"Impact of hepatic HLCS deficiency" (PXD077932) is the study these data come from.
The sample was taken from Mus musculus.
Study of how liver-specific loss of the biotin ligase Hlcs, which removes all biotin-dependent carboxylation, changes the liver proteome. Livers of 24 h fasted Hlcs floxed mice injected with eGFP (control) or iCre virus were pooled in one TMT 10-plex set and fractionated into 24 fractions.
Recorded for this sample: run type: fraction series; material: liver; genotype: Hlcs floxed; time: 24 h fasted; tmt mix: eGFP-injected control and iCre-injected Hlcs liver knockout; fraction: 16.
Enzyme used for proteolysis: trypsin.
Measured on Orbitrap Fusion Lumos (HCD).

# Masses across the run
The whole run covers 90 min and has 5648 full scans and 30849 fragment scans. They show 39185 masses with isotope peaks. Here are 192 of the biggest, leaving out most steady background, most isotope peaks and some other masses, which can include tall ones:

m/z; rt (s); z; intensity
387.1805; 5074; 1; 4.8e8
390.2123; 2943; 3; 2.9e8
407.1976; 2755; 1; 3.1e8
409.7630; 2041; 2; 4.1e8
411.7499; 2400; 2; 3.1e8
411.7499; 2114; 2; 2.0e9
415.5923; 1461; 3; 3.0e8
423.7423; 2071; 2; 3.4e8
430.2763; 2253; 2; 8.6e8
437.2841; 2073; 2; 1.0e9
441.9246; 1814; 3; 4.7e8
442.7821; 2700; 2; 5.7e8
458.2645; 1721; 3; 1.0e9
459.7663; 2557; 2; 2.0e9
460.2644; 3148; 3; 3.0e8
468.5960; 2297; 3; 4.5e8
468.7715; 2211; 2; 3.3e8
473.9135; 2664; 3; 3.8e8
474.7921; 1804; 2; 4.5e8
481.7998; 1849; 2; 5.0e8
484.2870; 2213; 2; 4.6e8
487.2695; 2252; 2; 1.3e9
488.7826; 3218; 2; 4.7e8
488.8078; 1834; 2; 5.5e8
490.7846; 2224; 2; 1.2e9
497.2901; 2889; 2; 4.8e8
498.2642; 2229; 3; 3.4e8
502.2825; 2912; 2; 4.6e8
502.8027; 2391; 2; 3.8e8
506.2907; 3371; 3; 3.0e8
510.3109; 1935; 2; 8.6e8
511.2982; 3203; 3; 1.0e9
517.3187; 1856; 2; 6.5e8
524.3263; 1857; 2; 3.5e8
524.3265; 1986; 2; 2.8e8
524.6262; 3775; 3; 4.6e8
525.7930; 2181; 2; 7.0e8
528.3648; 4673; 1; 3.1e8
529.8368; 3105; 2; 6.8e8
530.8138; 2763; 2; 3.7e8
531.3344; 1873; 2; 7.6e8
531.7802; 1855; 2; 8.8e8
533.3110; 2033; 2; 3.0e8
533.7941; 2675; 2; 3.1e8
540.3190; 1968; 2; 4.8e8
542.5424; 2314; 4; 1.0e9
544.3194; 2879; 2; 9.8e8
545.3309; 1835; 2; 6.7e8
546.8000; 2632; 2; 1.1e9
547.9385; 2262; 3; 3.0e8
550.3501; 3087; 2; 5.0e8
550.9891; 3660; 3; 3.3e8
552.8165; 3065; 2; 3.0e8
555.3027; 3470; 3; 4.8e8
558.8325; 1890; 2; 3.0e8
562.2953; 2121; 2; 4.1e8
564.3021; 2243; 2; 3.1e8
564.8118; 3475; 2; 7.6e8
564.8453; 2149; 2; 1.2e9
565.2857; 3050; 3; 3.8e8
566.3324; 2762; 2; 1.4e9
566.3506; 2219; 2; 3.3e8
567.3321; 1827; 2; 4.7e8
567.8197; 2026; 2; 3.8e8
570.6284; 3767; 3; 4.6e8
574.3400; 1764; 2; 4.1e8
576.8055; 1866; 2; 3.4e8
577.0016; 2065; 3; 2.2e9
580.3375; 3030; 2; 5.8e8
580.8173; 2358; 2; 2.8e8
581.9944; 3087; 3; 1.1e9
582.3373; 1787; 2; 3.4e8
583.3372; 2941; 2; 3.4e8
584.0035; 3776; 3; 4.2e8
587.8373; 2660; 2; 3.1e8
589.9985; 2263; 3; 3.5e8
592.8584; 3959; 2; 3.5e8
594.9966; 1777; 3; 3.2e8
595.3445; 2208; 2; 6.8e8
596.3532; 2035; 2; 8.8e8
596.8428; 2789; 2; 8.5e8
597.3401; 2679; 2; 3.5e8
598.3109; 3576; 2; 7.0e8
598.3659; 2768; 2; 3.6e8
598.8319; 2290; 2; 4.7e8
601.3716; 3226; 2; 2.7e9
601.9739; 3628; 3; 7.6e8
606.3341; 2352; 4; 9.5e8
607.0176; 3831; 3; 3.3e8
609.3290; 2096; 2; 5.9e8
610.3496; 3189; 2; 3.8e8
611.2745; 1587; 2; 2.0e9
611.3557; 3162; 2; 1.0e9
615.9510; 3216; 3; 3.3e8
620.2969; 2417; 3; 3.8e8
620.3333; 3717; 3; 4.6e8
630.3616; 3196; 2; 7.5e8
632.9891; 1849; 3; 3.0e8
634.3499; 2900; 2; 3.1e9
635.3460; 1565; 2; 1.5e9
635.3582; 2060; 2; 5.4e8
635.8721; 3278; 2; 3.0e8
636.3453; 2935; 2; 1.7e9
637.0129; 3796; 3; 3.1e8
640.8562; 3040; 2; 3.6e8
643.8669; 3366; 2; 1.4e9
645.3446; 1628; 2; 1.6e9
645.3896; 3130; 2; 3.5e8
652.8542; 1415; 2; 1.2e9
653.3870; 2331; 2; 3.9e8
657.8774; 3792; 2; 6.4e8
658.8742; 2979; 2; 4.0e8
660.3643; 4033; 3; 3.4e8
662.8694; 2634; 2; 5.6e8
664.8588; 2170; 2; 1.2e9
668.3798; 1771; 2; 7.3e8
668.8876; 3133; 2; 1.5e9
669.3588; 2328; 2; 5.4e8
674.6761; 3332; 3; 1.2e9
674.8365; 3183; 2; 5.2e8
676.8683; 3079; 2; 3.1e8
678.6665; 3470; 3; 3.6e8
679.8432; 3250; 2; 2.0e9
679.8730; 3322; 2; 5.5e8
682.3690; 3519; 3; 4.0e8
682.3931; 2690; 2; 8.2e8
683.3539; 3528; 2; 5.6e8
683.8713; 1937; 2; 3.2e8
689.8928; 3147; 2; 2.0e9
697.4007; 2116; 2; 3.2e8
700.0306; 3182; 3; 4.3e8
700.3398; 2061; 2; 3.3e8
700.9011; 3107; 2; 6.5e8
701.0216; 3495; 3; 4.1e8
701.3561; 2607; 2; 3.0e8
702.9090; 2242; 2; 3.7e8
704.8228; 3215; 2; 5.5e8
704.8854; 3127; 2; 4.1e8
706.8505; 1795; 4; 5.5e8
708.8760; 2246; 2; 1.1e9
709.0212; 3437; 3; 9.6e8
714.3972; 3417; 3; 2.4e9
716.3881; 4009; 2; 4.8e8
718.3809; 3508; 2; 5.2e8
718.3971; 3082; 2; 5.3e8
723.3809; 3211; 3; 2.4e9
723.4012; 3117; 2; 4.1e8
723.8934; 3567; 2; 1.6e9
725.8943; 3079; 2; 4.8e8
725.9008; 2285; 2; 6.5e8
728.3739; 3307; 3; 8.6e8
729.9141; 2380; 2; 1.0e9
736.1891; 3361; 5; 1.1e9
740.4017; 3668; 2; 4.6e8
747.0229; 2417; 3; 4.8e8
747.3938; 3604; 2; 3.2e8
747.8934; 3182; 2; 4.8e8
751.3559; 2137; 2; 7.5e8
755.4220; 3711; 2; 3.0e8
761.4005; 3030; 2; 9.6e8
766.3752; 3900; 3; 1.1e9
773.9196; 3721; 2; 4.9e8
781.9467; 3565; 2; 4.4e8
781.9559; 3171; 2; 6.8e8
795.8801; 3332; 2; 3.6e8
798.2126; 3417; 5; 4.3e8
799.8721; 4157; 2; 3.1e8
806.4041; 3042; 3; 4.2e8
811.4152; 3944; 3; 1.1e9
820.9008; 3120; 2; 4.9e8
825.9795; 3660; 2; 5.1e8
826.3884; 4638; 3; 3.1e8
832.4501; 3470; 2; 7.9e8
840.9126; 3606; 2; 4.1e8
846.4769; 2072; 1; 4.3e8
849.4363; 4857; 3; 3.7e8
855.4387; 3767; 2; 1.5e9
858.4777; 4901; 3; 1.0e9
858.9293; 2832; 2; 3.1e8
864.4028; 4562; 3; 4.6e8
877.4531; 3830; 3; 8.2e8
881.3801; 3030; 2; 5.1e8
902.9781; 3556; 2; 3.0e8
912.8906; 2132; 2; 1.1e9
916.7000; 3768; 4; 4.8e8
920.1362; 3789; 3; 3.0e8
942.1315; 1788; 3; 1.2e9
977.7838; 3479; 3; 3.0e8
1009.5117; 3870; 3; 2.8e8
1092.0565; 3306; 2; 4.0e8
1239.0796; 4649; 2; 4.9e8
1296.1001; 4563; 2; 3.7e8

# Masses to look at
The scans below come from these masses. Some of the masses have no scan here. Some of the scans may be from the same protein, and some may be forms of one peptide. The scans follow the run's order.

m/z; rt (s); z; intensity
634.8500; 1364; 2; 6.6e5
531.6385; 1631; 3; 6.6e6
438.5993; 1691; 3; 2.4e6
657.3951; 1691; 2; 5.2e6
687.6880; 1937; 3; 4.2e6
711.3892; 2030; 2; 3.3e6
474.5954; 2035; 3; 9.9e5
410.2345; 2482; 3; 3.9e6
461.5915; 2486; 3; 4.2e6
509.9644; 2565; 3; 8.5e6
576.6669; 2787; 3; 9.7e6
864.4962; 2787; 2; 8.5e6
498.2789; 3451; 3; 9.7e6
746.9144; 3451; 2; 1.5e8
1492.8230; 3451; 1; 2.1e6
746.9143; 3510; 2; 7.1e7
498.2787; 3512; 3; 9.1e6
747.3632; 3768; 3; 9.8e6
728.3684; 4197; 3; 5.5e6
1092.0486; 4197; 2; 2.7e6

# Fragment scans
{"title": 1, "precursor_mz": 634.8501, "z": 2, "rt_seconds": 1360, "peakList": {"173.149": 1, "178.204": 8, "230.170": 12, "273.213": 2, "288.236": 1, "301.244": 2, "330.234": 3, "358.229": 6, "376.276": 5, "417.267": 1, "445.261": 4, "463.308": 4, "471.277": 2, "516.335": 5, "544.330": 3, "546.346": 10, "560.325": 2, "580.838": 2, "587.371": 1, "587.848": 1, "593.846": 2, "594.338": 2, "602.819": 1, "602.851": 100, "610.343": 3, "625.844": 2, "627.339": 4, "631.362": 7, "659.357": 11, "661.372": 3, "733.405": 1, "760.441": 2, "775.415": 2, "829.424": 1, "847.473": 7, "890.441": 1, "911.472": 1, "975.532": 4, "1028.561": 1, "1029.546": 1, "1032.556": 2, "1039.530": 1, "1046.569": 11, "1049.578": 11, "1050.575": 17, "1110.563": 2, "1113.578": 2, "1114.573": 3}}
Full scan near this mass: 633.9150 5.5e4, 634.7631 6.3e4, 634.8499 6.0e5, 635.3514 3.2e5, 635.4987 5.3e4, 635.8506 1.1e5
Fragment matches: 376.276 y1 +K[+229.1629], 463.308 y2 +S, 610.343 y3 +M[+15.9949], 911.472 y6 +SVD, 358.229 b1 +[+229.1629]-Q, 445.261 b2 +S, 544.330 b3 +V, 659.357 b4 +D, 546.346 y3-CH4SO, 661.372 y4-CH4SO, 760.441 y5-CH4SO, 847.473 y6-CH4SO, 829.424 b6-CH4SO, 330.234 a1, 417.267 a2, 516.335 a3, 631.362 a4, 602.851 parent-CH4SO²⁺, 625.844 parent-H2O²⁺, 230.170 cleaved tag
Rank 1: [+229.1629]-QSVDM[+15.9949]SK[+229.1629]
Estimated confidence: confident
Competing matches: none found
Source protein: Adrenodoxin, mitochondrial (Fdx1, P46656)

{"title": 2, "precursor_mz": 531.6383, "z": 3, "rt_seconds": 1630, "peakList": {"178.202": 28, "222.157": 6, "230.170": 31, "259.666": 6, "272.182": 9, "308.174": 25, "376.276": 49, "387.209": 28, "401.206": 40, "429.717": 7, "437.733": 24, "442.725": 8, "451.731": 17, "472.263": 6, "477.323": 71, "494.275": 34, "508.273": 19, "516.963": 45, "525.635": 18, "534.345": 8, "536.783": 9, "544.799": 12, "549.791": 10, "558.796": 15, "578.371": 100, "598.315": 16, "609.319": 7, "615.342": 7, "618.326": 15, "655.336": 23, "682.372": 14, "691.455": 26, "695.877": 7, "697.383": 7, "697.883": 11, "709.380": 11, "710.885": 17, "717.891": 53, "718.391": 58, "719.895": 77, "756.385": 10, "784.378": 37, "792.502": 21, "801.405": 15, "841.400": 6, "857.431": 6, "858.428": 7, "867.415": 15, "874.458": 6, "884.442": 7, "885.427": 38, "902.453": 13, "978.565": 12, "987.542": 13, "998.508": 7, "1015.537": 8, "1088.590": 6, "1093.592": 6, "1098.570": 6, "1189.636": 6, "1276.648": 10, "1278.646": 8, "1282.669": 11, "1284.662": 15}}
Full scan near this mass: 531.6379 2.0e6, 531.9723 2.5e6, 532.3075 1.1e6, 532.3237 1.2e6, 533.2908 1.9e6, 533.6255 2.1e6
Fragment matches: 376.276 y1 +K[+229.1629], 477.323 y2 +T, 578.371 y3 +T, 691.455 y4 +L, 792.502 y5 +T, 978.565 y7 +GE, 1093.592 y8 +D, 615.342 b3 +[+229.1629]-NRD, 308.174 b3²⁺, 801.405 b5 +GE, 401.206 b5²⁺, 902.453 b6 +T, 451.731 b6²⁺, 1015.537 b7 +L, 508.273 b7²⁺, 558.796 b8²⁺ +T, 609.319 b9²⁺ +T, 598.315 b3-NH3, 655.336 b4-NH3, 784.378 b5-NH3, 884.442 b6-H2O, 885.427 b6-NH3, 442.725 b6-H2O²⁺, 998.508 b7-NH3, 1098.570 b8-H2O, 549.791 b8-H2O²⁺, 874.458 a6, 987.542 a7, 525.635 parent-H2O³⁺, 230.170 cleaved tag
Rank 1: [+229.1629]-NRDGETLTTK[+229.1629]
Estimated confidence: confident
Competing matches: none found
Source protein: Adrenodoxin, mitochondrial (Fdx1, P46656)

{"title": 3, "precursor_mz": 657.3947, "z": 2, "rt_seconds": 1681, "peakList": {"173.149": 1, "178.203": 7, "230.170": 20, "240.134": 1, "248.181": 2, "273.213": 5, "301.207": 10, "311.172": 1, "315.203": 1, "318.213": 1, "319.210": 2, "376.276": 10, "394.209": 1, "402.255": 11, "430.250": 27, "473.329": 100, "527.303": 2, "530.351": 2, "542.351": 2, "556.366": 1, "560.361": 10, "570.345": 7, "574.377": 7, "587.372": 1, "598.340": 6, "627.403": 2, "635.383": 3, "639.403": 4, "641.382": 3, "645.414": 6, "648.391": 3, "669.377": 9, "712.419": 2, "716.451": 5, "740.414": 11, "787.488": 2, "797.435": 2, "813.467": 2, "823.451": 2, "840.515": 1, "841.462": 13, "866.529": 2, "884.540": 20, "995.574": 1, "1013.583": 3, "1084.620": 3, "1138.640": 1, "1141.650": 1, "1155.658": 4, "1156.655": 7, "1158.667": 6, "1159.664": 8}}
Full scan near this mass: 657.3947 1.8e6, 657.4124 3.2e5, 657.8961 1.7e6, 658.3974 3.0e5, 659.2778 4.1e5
Fragment matches: 376.276 y1 +K[+229.1629], 473.329 y2 +P, 574.377 y3 +T, 645.414 y4 +A, 716.451 y5 +A, 787.488 y6 +A, 884.540 y7 +P, 1013.583 y8 +E, 301.207 b1 +[+229.1629]-A, 430.250 b2 +E, 527.303 b3 +P, 598.340 b4 +A, 669.377 b5 +A, 740.414 b6 +A, 841.462 b7 +T, 556.366 y3-H2O, 627.403 y4-H2O, 866.529 y7-H2O, 995.574 y8-H2O, 823.451 b7-H2O, 273.213 a1, 402.255 a2, 570.345 a4, 641.382 a5, 712.419 a6, 813.467 a7, 648.391 parent-H2O²⁺, 240.134 internal PAA, 311.172 internal PAAA, 230.170 cleaved tag
Rank 1: [+229.1629]-AEPAAATPK[+229.1629]
Estimated confidence: confident
Competing matches: none found
Source protein: SAYSvFN domain-containing protein 1 (Saysd1, Q8K190)

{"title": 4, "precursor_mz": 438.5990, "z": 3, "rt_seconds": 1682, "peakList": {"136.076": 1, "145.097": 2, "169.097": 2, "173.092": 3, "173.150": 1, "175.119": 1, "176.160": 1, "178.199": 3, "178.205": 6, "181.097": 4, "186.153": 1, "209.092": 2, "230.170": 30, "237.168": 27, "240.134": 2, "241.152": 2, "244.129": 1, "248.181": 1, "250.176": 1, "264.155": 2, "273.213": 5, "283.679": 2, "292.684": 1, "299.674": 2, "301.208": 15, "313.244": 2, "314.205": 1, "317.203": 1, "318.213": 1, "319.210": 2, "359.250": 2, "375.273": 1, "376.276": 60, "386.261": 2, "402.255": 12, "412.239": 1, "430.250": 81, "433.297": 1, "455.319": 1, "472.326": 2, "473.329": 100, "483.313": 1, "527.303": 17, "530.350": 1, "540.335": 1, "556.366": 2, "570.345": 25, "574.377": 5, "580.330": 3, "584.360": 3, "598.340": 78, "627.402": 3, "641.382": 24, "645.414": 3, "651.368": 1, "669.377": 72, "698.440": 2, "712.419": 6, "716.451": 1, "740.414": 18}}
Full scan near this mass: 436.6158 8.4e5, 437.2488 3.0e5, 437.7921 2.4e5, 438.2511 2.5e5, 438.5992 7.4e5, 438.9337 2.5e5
The same neutral mass as scan 3, in a different charge state and at about the same time. The peaks in common include scan 3's b4, b5, b6, y1, y2, y3, y4 and y5.
Fragment matches: 376.276 y1 +K[+229.1629], 473.329 y2 +P, 237.168 y2²⁺, 574.377 y3 +T, 645.414 y4 +A, 716.451 y5 +A, 301.208 b1 +[+229.1629]-A, 430.250 b2 +E, 527.303 b3 +P, 598.340 b4 +A, 669.377 b5 +A, 740.414 b6 +A, 359.250 y1-NH3, 455.319 y2-H2O, 556.366 y3-H2O, 627.402 y4-H2O, 314.205 y4-H2O²⁺, 698.440 y5-H2O, 412.239 b2-H2O, 580.330 b4-H2O, 651.368 b5-H2O, 273.213 a1, 402.255 a2, 570.345 a4, 641.382 a5, 712.419 a6, 145.097 internal AT-CO, 169.097 internal PA, 173.092 internal AT, 240.134 internal PAA, 244.129 internal AAT, 230.170 cleaved tag
Rank 1: [+229.1629]-AEPAAATPK[+229.1629]
Estimated confidence: confident
Competing matches: none found
Source protein: SAYSvFN domain-containing protein 1 (Saysd1, Q8K190)

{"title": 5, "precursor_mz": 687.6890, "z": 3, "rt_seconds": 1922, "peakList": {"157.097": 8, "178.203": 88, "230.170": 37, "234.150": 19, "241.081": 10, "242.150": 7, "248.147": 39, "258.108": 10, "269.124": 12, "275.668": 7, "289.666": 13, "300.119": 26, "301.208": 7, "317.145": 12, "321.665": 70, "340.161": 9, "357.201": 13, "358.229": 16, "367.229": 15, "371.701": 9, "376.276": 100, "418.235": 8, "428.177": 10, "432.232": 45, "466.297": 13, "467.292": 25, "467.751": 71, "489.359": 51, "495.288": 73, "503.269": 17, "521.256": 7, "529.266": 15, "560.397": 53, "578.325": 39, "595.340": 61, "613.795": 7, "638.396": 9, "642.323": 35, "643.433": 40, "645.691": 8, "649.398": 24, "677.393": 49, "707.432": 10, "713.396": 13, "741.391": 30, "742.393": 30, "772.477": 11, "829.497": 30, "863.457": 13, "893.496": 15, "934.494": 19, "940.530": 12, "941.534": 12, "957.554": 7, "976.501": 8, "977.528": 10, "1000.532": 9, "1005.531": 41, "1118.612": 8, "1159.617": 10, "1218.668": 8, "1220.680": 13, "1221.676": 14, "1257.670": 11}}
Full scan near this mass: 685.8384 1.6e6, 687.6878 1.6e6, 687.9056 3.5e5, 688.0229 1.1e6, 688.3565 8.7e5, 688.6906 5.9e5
Fragment matches: 376.276 y1 +K[+229.1629], 489.359 y2 +L, 560.397 y3 +A, 707.432 y4 +M[+15.9949], 893.496 y6 +GE, 301.208 b1 +[+229.1629]-A, 358.229 b2 +G, 495.288 b3 +H, 248.147 b3²⁺, 642.323 b4 +M[+15.9949], 321.665 b4²⁺, 741.391 b5 +V, 643.433 y4-CH4SO, 772.477 y5-CH4SO, 829.497 y6-CH4SO, 957.554 y7-CH4SO, 1159.617 y9-CH4SO, 578.325 b4-CH4SO, 677.393 b5-CH4SO, 976.501 b8-CH4SO, 467.292 a3, 713.396 a5, 300.119 internal PSD, 428.177 internal PSDQ, 230.170 cleaved tag
Rank 1: [+229.1629]-AGHM[+15.9949]VPSDQGEM[+15.9949]ALK[+229.1629]
Estimated confidence: confident
Competing matches: none found
Source protein: Retinoid-inducible serine carboxypeptidase (Scpep1, Q920A5)

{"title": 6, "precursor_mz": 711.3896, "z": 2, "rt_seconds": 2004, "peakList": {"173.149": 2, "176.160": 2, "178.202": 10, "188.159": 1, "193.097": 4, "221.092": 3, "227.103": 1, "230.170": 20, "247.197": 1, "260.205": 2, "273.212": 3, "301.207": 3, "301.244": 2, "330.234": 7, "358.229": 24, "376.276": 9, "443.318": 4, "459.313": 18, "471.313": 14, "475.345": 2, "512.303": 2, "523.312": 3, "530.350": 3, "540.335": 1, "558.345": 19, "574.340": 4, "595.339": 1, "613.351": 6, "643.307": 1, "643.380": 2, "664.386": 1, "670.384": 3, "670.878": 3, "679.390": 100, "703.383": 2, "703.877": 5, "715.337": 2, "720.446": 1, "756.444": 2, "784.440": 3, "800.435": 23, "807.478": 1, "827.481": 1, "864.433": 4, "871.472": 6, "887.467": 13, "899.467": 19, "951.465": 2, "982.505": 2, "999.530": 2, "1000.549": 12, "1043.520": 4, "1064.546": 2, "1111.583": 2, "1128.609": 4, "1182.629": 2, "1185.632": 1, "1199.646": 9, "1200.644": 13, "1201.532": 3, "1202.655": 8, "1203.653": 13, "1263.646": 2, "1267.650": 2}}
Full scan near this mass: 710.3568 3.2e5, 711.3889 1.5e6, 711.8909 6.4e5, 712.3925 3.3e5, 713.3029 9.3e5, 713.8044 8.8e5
Fragment matches: 376.276 y1 +K[+229.1629], 523.312 y2 +M[+15.9949], 864.433 y5 +PED, 951.465 y6 +S, 1064.546 y7 +L, 358.229 b1 +[+229.1629]-Q, 471.313 b2 +L, 558.345 b3 +S, 784.440 b5 +PE, 899.467 b6 +D, 459.313 y2-CH4SO, 574.340 y3-CH4SO, 703.383 y4-CH4SO, 800.435 y5-CH4SO, 887.467 y6-CH4SO, 1000.549 y7-CH4SO, 540.335 b3-H2O, 982.505 b7-CH4SO, 330.234 a1, 443.318 a2, 530.350 a3, 756.444 a5, 871.472 a6, 679.390 parent-CH4SO²⁺, 230.170 cleaved tag
Rank 1: [+229.1629]-QLSPEDM[+15.9949]K[+229.1629]
Estimated confidence: confident
Competing matches: none found
Source protein: Aldo-keto reductase family 1, member C12 (Akr1c12, Q91X42)

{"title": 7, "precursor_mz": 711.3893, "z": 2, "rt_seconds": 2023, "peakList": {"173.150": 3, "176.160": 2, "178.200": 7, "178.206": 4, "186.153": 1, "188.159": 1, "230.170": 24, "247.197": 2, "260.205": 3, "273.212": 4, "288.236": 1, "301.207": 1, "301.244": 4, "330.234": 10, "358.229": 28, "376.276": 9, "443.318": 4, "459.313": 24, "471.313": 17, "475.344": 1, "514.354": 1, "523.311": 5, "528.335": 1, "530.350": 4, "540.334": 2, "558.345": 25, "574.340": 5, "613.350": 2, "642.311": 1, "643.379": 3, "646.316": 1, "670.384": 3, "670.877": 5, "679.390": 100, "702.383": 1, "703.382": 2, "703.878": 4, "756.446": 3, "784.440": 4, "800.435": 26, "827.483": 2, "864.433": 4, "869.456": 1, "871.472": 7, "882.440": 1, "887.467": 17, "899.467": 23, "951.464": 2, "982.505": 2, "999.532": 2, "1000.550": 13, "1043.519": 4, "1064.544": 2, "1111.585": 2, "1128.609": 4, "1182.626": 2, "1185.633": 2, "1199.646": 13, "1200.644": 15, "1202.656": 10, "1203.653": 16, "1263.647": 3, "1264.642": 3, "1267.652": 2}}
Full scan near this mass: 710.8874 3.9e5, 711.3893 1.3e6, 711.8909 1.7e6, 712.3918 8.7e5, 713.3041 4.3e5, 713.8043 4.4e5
Same precursor as scan 6 and at about the same time. Shared peaks include that scan's b3, b5, b6, y1, y2, y5, y6 and y7.
Fragment matches: 376.276 y1 +K[+229.1629], 523.311 y2 +M[+15.9949], 864.433 y5 +PED, 951.464 y6 +S, 1064.544 y7 +L, 358.229 b1 +[+229.1629]-Q, 471.313 b2 +L, 558.345 b3 +S, 784.440 b5 +PE, 899.467 b6 +D, 459.313 y2-CH4SO, 574.340 y3-CH4SO, 703.382 y4-CH4SO, 800.435 y5-CH4SO, 887.467 y6-CH4SO, 1000.550 y7-CH4SO, 540.334 b3-H2O, 882.440 b6-NH3, 982.505 b7-CH4SO, 330.234 a1, 443.318 a2, 530.350 a3, 756.446 a5, 871.472 a6, 679.390 parent-CH4SO²⁺, 702.383 parent-H2O²⁺, 230.170 cleaved tag
Rank 1: [+229.1629]-QLSPEDM[+15.9949]K[+229.1629]
Estimated confidence: confident
Competing matches: none found
Source protein: Aldo-keto reductase family 1, member C12 (Akr1c12, Q91X42)

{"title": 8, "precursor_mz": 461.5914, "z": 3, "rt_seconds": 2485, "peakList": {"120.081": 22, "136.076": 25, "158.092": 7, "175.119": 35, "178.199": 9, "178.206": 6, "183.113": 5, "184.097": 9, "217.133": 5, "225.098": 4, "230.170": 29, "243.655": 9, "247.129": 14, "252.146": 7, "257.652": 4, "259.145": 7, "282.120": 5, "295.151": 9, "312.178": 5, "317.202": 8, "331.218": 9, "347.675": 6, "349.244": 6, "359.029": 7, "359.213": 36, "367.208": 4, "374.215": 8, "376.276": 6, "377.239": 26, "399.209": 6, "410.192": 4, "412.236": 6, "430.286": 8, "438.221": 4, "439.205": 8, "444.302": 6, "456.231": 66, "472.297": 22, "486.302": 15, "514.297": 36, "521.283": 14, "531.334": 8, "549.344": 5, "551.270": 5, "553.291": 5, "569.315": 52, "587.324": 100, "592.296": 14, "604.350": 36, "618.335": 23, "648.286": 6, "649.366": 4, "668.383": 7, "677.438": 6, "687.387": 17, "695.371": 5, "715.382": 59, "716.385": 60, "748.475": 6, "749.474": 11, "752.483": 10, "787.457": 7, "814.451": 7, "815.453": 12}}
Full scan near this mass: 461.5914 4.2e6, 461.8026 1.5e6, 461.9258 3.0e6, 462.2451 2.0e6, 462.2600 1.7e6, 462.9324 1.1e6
Fragment matches: 175.119 y1 +R, 312.178 y2 +H, 399.209 y3 +S, 456.231 y4 +G, 569.315 y5 +I, 668.383 y6 +V, 359.213 b1 +[+229.1629]-E, 472.297 b2 +I, 587.324 b3 +D, 715.382 b4 +Q, 814.451 b5 +V, 158.092 y1-NH3, 295.151 y2-NH3, 438.221 y4-H2O, 439.205 y4-NH3, 331.218 a1, 444.302 a2, 687.387 a4, 225.098 internal SH, 282.120 internal GSH, 230.170 cleaved tag
Rank 1: [+229.1629]-EIDQVIGSHR
Estimated confidence: confident
Competing matches: none found
Source protein: Cytochrome P450 2B9 (Cyp2b9, P12790) (or a close relative)

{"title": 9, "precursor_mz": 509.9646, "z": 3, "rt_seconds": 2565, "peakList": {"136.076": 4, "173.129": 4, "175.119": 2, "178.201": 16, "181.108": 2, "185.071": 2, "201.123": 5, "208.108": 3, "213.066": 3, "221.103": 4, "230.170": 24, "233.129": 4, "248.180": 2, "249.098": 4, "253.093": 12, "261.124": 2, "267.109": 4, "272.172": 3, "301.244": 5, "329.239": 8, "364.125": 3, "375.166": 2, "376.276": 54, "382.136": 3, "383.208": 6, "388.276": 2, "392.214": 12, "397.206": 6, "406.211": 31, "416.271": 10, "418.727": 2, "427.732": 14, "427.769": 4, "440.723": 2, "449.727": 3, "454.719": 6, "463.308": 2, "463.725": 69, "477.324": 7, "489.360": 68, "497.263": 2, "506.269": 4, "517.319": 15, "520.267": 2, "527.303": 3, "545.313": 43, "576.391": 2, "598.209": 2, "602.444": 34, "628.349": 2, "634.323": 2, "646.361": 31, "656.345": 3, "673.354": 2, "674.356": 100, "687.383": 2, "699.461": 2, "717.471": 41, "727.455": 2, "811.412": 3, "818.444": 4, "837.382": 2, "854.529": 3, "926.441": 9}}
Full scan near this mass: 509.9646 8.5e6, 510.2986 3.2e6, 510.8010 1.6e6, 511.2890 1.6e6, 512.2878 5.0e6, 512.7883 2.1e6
Fragment matches: 376.276 y1 +K[+229.1629], 489.360 y2 +L, 602.444 y3 +I, 717.471 y4 +D, 854.529 y5 +H, 427.769 y5²⁺, 329.239 b1 +[+229.1629]-V, 416.271 b2 +S, 545.313 b3 +E, 674.356 b4 +E, 811.412 b5 +H, 406.211 b5²⁺, 926.441 b6 +D, 463.725 b6²⁺, 520.267 b7²⁺ +I, 699.461 y4-H2O, 527.303 b3-H2O, 656.345 b4-H2O, 397.206 b5-H2O²⁺, 454.719 b6-H2O²⁺, 301.244 a1, 388.276 a2, 517.319 a3, 646.361 a4, 249.098 internal EH-H2O, 253.093 internal HD, 267.109 internal EH, 364.125 internal EHD-H2O, 382.136 internal EHD, 230.170 cleaved tag
Rank 1: [+229.1629]-VSEEHDILK[+229.1629]
Estimated confidence: confident
Competing matches: none found
Source protein: Hematopoietic lineage cell-specific protein (Hcls1, P49710)

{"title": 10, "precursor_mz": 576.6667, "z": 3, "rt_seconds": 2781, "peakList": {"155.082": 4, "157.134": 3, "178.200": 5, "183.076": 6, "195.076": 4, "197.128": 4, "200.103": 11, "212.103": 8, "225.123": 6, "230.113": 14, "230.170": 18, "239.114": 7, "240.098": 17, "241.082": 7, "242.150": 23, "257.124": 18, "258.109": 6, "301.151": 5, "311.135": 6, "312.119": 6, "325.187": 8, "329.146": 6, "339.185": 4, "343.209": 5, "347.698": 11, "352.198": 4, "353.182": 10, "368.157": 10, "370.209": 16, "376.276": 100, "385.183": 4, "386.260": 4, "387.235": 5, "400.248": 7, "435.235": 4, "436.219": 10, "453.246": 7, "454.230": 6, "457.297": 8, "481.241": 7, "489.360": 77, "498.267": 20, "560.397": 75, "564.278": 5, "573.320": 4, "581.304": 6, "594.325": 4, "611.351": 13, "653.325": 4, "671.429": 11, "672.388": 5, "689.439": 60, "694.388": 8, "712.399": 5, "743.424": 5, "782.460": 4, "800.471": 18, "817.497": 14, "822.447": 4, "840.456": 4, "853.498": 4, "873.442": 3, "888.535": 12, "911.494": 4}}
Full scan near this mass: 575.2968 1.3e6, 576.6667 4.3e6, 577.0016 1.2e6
Fragment matches: 376.276 y1 +K[+229.1629], 489.360 y2 +L, 560.397 y3 +A, 689.439 y4 +E, 817.497 y5 +Q, 888.535 y6 +A, 242.150 b2 +LQ, 370.209 b3 +Q, 498.267 b4 +Q, 611.351 b5 +L, 712.399 b6 +T, 840.456 b7 +Q, 911.494 b8 +A, 671.429 y4-H2O, 800.471 y5-NH3, 400.248 y5-H2O²⁺, 225.123 b2-NH3, 352.198 b3-H2O, 353.182 b3-NH3, 481.241 b4-NH3, 594.325 b5-NH3, 694.388 b6-H2O, 822.447 b7-H2O, 200.103 internal QA, 212.103 internal TQ-H2O, 230.113 internal TQ, 240.098 internal QE-H2O, 257.124 internal QQ, 258.109 internal QE, 301.151 internal TQA, 311.135 internal AQE-H2O, 329.146 internal AQE, 385.183 internal QQQ, 230.170 cleaved tag
Rank 1: LQQQLTQAQEALK[+229.1629]
Estimated confidence: confident
Competing matches: none found
Source protein: Transducin beta-like protein 2 (Tbl2, Q9R099)

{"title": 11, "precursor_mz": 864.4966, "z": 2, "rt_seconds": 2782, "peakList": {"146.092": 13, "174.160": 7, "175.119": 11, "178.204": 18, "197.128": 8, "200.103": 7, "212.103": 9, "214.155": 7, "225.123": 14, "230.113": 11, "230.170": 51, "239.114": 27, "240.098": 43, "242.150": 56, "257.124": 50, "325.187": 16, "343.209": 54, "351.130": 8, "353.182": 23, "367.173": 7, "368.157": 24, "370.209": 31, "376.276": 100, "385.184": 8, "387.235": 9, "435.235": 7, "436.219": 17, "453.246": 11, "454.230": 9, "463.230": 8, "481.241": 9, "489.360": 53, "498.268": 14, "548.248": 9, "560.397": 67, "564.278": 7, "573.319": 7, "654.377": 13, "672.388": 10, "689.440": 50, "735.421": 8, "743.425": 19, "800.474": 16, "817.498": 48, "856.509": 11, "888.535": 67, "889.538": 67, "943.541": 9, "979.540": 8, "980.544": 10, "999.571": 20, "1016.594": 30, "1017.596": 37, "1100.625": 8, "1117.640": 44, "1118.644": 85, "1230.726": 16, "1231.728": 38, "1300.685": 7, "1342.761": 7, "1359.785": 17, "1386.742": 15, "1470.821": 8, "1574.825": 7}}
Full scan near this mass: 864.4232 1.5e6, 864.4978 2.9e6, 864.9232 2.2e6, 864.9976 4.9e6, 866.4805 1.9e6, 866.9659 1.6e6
The same neutral mass as scan 10, at another charge and at about the same time. Recurring here: that scan's b3, b4, y1, y2, y3, y4, y5 and y6.
Fragment matches: 376.276 y1 +K[+229.1629], 489.360 y2 +L, 560.397 y3 +A, 689.440 y4 +E, 817.498 y5 +Q, 888.535 y6 +A, 1016.594 y7 +Q, 1117.640 y8 +T, 1230.726 y9 +L, 242.150 b2 +LQ, 370.209 b3 +Q, 498.268 b4 +Q, 800.474 y5-NH3, 999.571 y7-NH3, 1100.625 y8-NH3, 225.123 b2-NH3, 353.182 b3-NH3, 481.241 b4-NH3, 214.155 a2, 200.103 internal QA, 212.103 internal TQ-H2O, 230.113 internal TQ, 257.124 internal QQ, 385.184 internal QQQ, 230.170 cleaved tag, 889.538 y6+i, 1017.596 y7+i
Rank 1: LQQQLTQAQEALK[+229.1629]
Estimated confidence: confident
Competing matches: none found
Source protein: Transducin beta-like protein 2 (Tbl2, Q9R099)

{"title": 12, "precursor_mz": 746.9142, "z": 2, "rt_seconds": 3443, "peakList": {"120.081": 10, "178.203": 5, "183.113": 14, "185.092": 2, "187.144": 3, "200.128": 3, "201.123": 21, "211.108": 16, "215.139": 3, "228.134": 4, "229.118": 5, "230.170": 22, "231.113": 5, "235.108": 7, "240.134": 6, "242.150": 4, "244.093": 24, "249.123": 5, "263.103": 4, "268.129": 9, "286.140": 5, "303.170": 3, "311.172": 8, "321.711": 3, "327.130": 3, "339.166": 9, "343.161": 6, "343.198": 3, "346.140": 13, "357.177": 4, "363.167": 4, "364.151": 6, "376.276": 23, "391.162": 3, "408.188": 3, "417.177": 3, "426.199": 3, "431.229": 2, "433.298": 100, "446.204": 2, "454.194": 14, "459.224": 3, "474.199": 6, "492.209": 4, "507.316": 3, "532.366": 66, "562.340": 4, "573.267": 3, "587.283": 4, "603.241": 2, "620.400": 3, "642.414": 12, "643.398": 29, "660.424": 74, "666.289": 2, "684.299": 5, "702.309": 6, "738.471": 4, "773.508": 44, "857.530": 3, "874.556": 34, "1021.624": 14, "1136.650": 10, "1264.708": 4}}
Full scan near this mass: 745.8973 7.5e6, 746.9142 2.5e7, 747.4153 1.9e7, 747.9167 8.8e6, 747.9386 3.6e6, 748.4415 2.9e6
Fragment matches: 376.276 y1 +K[+229.1629], 433.298 y2 +G, 532.366 y3 +V, 660.424 y4 +Q, 773.508 y5 +I, 874.556 y6 +T, 1021.624 y7 +F, 1136.650 y8 +D, 1264.708 y10 +GA, 229.118 b2 +EV, 286.140 b3 +G, 357.177 b4 +A, 642.414 y4-H2O, 643.398 y4-NH3, 857.530 y6-NH3, 211.108 b2-H2O, 268.129 b3-H2O, 339.166 b4-H2O, 454.194 b5-H2O, 702.309 b7-H2O, 201.123 a2, 187.144 internal TI-CO, 215.139 internal TI, 228.134 internal QV, 231.113 internal FT-H2O, 235.108 internal DF-CO, 242.150 internal IQ, 244.093 internal GAD, 249.123 internal FT, 263.103 internal DF, 343.161 internal VGAD, 343.198 internal TIQ, 346.140 internal DFT-H2O, 364.151 internal DFT, 391.162 internal GADF, 120.081 immonium F, 230.170 cleaved tag
Rank 1: EVGADFTIQVGK[+229.1629]
Estimated confidence: confident
Competing matches: none found
Source protein: Sorbitol dehydrogenase (Sord, Q64442)

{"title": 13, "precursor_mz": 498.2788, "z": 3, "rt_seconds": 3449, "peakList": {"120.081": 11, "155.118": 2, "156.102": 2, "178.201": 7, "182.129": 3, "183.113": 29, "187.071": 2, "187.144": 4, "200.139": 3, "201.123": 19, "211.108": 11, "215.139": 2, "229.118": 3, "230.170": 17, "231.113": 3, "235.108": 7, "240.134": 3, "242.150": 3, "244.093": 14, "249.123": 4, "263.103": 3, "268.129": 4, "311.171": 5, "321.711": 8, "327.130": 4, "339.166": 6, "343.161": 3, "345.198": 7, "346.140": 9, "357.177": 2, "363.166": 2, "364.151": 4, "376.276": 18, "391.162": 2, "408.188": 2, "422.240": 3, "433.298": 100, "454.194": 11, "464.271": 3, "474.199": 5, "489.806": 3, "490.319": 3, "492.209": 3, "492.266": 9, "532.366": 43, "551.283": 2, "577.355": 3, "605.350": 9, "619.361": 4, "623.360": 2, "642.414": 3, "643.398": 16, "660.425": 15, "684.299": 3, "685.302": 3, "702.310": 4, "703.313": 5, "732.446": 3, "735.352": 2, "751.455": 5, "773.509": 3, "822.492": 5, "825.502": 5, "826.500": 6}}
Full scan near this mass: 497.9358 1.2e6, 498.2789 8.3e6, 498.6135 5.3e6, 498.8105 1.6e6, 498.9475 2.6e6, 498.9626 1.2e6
Same neutral mass as scan 12, in a different charge state and at about the same time. Shared peaks include scan 12's b2, b4, y1, y2, y3, y4 and y5.
Fragment matches: 376.276 y1 +K[+229.1629], 433.298 y2 +G, 532.366 y3 +V, 660.425 y4 +Q, 773.509 y5 +I, 422.240 y10³⁺, 229.118 b2 +EV, 357.177 b4 +GA, 642.414 y4-H2O, 643.398 y4-NH3, 211.108 b2-H2O, 268.129 b3-H2O, 339.166 b4-H2O, 454.194 b5-H2O, 702.310 b7-H2O, 201.123 a2, 187.071 internal AD, 187.144 internal TI-CO, 215.139 internal TI, 231.113 internal FT-H2O, 235.108 internal DF-CO, 242.150 internal IQ, 244.093 internal GAD, 249.123 internal FT, 263.103 internal DF, 343.161 internal VGAD, 346.140 internal DFT-H2O, 364.151 internal DFT, 391.162 internal GADF, 120.081 immonium F, 230.170 cleaved tag
Rank 1: EVGADFTIQVGK[+229.1629]
Estimated confidence: confident
Competing matches: none found
Source protein: Sorbitol dehydrogenase (Sord, Q64442)

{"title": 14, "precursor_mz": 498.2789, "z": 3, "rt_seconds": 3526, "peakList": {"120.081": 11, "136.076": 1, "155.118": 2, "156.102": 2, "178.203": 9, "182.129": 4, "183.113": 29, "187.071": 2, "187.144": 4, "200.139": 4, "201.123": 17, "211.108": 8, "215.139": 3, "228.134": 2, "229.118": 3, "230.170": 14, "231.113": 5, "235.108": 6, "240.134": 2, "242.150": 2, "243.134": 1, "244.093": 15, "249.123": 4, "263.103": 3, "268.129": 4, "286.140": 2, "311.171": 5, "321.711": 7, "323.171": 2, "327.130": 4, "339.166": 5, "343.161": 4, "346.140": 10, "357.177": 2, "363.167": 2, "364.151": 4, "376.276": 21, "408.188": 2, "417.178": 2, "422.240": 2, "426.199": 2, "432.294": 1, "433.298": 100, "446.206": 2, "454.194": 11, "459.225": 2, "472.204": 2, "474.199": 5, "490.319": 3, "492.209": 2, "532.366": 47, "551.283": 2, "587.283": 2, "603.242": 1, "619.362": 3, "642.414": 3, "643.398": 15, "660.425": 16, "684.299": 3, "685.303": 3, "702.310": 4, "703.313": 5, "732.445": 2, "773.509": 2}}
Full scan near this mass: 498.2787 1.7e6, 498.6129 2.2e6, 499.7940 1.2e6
Same precursor as scan 13. Recurring here: that scan's b2, b4, y1, y2, y3, y4, y5 and y10³⁺.
Fragment matches: 376.276 y1 +K[+229.1629], 433.298 y2 +G, 532.366 y3 +V, 660.425 y4 +Q, 773.509 y5 +I, 422.240 y10³⁺, 229.118 b2 +EV, 286.140 b3 +G, 357.177 b4 +A, 472.204 b5 +D, 642.414 y4-H2O, 643.398 y4-NH3, 211.108 b2-H2O, 268.129 b3-H2O, 339.166 b4-H2O, 454.194 b5-H2O, 702.310 b7-H2O, 201.123 a2, 187.071 internal AD, 187.144 internal TI-CO, 200.139 internal QV-CO, 215.139 internal TI, 228.134 internal QV, 231.113 internal FT-H2O, 235.108 internal DF-CO, 242.150 internal IQ, 244.093 internal GAD, 249.123 internal FT, 263.103 internal DF, 343.161 internal VGAD, 346.140 internal DFT-H2O, 364.151 internal DFT, 120.081 immonium F, 230.170 cleaved tag
Rank 1: EVGADFTIQVGK[+229.1629]
Estimated confidence: confident
Competing matches: none found
Source protein: Sorbitol dehydrogenase (Sord, Q64442)

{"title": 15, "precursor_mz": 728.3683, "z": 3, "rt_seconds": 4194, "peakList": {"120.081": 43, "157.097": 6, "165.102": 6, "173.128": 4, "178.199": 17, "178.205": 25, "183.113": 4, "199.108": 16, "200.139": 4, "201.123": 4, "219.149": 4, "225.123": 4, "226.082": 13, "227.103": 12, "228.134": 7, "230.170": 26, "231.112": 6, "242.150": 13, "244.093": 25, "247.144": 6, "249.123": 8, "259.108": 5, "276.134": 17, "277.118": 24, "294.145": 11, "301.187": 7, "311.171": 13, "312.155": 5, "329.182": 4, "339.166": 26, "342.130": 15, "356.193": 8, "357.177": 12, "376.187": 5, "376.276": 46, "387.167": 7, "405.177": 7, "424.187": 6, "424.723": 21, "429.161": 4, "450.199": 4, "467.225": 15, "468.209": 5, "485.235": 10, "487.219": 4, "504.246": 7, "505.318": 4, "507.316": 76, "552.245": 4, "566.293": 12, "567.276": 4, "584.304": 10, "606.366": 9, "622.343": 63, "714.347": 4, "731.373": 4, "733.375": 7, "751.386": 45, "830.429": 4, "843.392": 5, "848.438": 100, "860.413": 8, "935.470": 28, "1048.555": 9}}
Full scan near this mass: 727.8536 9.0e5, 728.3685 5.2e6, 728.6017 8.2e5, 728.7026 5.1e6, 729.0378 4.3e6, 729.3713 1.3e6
Fragment matches: 376.276 y1 +K[+229.1629], 507.316 y2 +M, 622.343 y3 +D, 751.386 y4 +E, 848.438 y5 +P, 424.723 y5²⁺, 935.470 y6 +S, 1048.555 y7 +L, 244.093 b2 +EN, 357.177 b3 +L, 485.235 b4 +Q, 584.304 b5 +V, 731.373 b6 +F, 860.413 b7 +E, 733.375 y4-H2O, 830.429 y5-H2O, 226.082 b2-H2O, 339.166 b3-H2O, 467.225 b4-H2O, 468.209 b4-NH3, 566.293 b5-H2O, 567.276 b5-NH3, 714.347 b6-NH3, 843.392 b7-NH3, 329.182 a3, 173.128 internal LS-CO, 183.113 internal LS-H2O, 199.108 internal PE-CO, 200.139 internal NL-CO, 201.123 internal LS, 219.149 internal VF-CO, 227.103 internal PE, 228.134 internal NL, 242.150 internal LQ, 247.144 internal VF, 249.123 internal FE-CO, 259.108 internal FE-H2O, 276.134 internal FQ, 277.118 internal FE, 342.130 internal PED, 356.193 internal NLQ, 376.187 internal VFE, 387.167 internal EFQ-H2O, 405.177 internal EFQ, 424.187 internal FEF, 429.161 internal SPED, 504.246 internal QVFE, 552.245 internal FEFQ, 120.081 immonium F, 230.170 cleaved tag
Rank 1: ENLQVFEFQLSPEDMK[+229.1629]
Estimated confidence: confident
Competing matches: none found
Source protein: Aldo-keto reductase family 1, member C12 (Akr1c12, Q91X42)

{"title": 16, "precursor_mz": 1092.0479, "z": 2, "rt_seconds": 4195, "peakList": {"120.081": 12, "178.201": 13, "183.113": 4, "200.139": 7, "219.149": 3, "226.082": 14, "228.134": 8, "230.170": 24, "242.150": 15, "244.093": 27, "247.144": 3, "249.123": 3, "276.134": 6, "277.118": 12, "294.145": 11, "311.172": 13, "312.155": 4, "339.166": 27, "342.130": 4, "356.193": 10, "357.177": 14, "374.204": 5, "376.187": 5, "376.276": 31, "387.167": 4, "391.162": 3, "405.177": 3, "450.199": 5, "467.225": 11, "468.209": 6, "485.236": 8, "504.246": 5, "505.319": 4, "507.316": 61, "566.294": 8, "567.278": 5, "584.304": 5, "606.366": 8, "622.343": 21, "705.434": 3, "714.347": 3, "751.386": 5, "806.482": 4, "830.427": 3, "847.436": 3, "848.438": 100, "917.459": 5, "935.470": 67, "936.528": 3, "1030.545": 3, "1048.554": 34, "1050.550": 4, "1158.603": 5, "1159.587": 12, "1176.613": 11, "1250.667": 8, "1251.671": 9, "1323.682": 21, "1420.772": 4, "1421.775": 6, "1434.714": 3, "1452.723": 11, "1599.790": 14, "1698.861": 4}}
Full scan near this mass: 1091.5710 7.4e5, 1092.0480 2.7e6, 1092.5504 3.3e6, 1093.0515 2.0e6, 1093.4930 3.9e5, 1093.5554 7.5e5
The same neutral mass as scan 15, at another charge and at about the same time. Shared peaks include scan 15's b5, y1, y2, y3, y4, y5, y6 and y7.
Fragment matches: 376.276 y1 +K[+229.1629], 507.316 y2 +M, 622.343 y3 +D, 751.386 y4 +E, 848.438 y5 +P, 935.470 y6 +S, 1048.554 y7 +L, 1176.613 y8 +Q, 1323.682 y9 +F, 1452.723 y10 +E, 1599.790 y11 +F, 1698.861 y12 +V, 244.093 b2 +EN, 357.177 b3 +L, 485.236 b4 +Q, 584.304 b5 +V, 830.427 y5-H2O, 917.459 y6-H2O, 1030.545 y7-H2O, 1158.603 y8-H2O, 1159.587 y8-NH3, 1434.714 y10-H2O, 226.082 b2-H2O, 339.166 b3-H2O, 467.225 b4-H2O, 468.209 b4-NH3, 566.294 b5-H2O, 567.278 b5-NH3, 714.347 b6-NH3, 200.139 internal NL-CO, 219.149 internal VF-CO, 228.134 internal NL, 242.150 internal LQ, 247.144 internal VF, 249.123 internal FE-CO, 276.134 internal FQ, 277.118 internal FE, 342.130 internal PED, 356.193 internal NLQ, 376.187 internal VFE, 387.167 internal EFQ-H2O, 405.177 internal EFQ, 504.246 internal QVFE, 120.081 immonium F, 230.170 cleaved tag
Rank 1: ENLQVFEFQLSPEDMK[+229.1629]
Estimated confidence: confident
Competing matches: none found
Source protein: Aldo-keto reductase family 1, member C12 (Akr1c12, Q91X42)

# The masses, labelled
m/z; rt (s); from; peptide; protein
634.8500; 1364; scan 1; [+229.1629]-QSVDM[+15.9949]SK[+229.1629]; Fdx1
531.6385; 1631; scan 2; [+229.1629]-NRDGETLTTK[+229.1629]; Fdx1
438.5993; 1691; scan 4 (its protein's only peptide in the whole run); [+229.1629]-AEPAAATPK[+229.1629]; Saysd1 (rests on one peptide)
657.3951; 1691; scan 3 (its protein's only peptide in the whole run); [+229.1629]-AEPAAATPK[+229.1629]; Saysd1 (rests on one peptide)
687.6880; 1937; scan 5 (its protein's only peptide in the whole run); [+229.1629]-AGHM[+15.9949]VPSDQGEM[+15.9949]ALK[+229.1629]; Scpep1 (rests on one peptide)
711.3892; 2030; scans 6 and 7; [+229.1629]-QLSPEDM[+15.9949]K[+229.1629]; Akr1c12
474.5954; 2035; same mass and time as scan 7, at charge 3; [+229.1629]-QLSPEDM[+15.9949]K[+229.1629]; Akr1c12
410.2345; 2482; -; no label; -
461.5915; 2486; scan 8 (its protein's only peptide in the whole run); [+229.1629]-EIDQVIGSHR; Cyp2b9 (or a close relative) (rests on one peptide)
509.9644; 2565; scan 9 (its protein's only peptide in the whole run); [+229.1629]-VSEEHDILK[+229.1629]; Hcls1 (rests on one peptide)
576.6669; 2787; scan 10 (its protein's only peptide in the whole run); LQQQLTQAQEALK[+229.1629]; Tbl2 (rests on one peptide)
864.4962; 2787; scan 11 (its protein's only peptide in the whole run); LQQQLTQAQEALK[+229.1629]; Tbl2 (rests on one peptide)
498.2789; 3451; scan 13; EVGADFTIQVGK[+229.1629]; Sord
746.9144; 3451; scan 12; EVGADFTIQVGK[+229.1629]; Sord
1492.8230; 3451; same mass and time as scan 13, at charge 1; EVGADFTIQVGK[+229.1629]; Sord
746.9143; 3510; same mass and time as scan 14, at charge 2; EVGADFTIQVGK[+229.1629]; Sord
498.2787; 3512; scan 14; EVGADFTIQVGK[+229.1629]; Sord
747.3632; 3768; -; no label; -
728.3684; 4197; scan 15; ENLQVFEFQLSPEDMK[+229.1629]; Akr1c12
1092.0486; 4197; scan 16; ENLQVFEFQLSPEDMK[+229.1629]; Akr1c12

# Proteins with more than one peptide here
- Scans 1 and 2: 2 peptides of Adrenodoxin, mitochondrial (Fdx1, P46656). These scans cover residues 77-86 and 180-186 of its 188 residues.
- Scans 6, 7, 15 and 16: 2 peptides of Aldo-keto reductase family 1, member C12 (Akr1c12, Q91X42). These scans cover residues 279-294 of its 323 residues.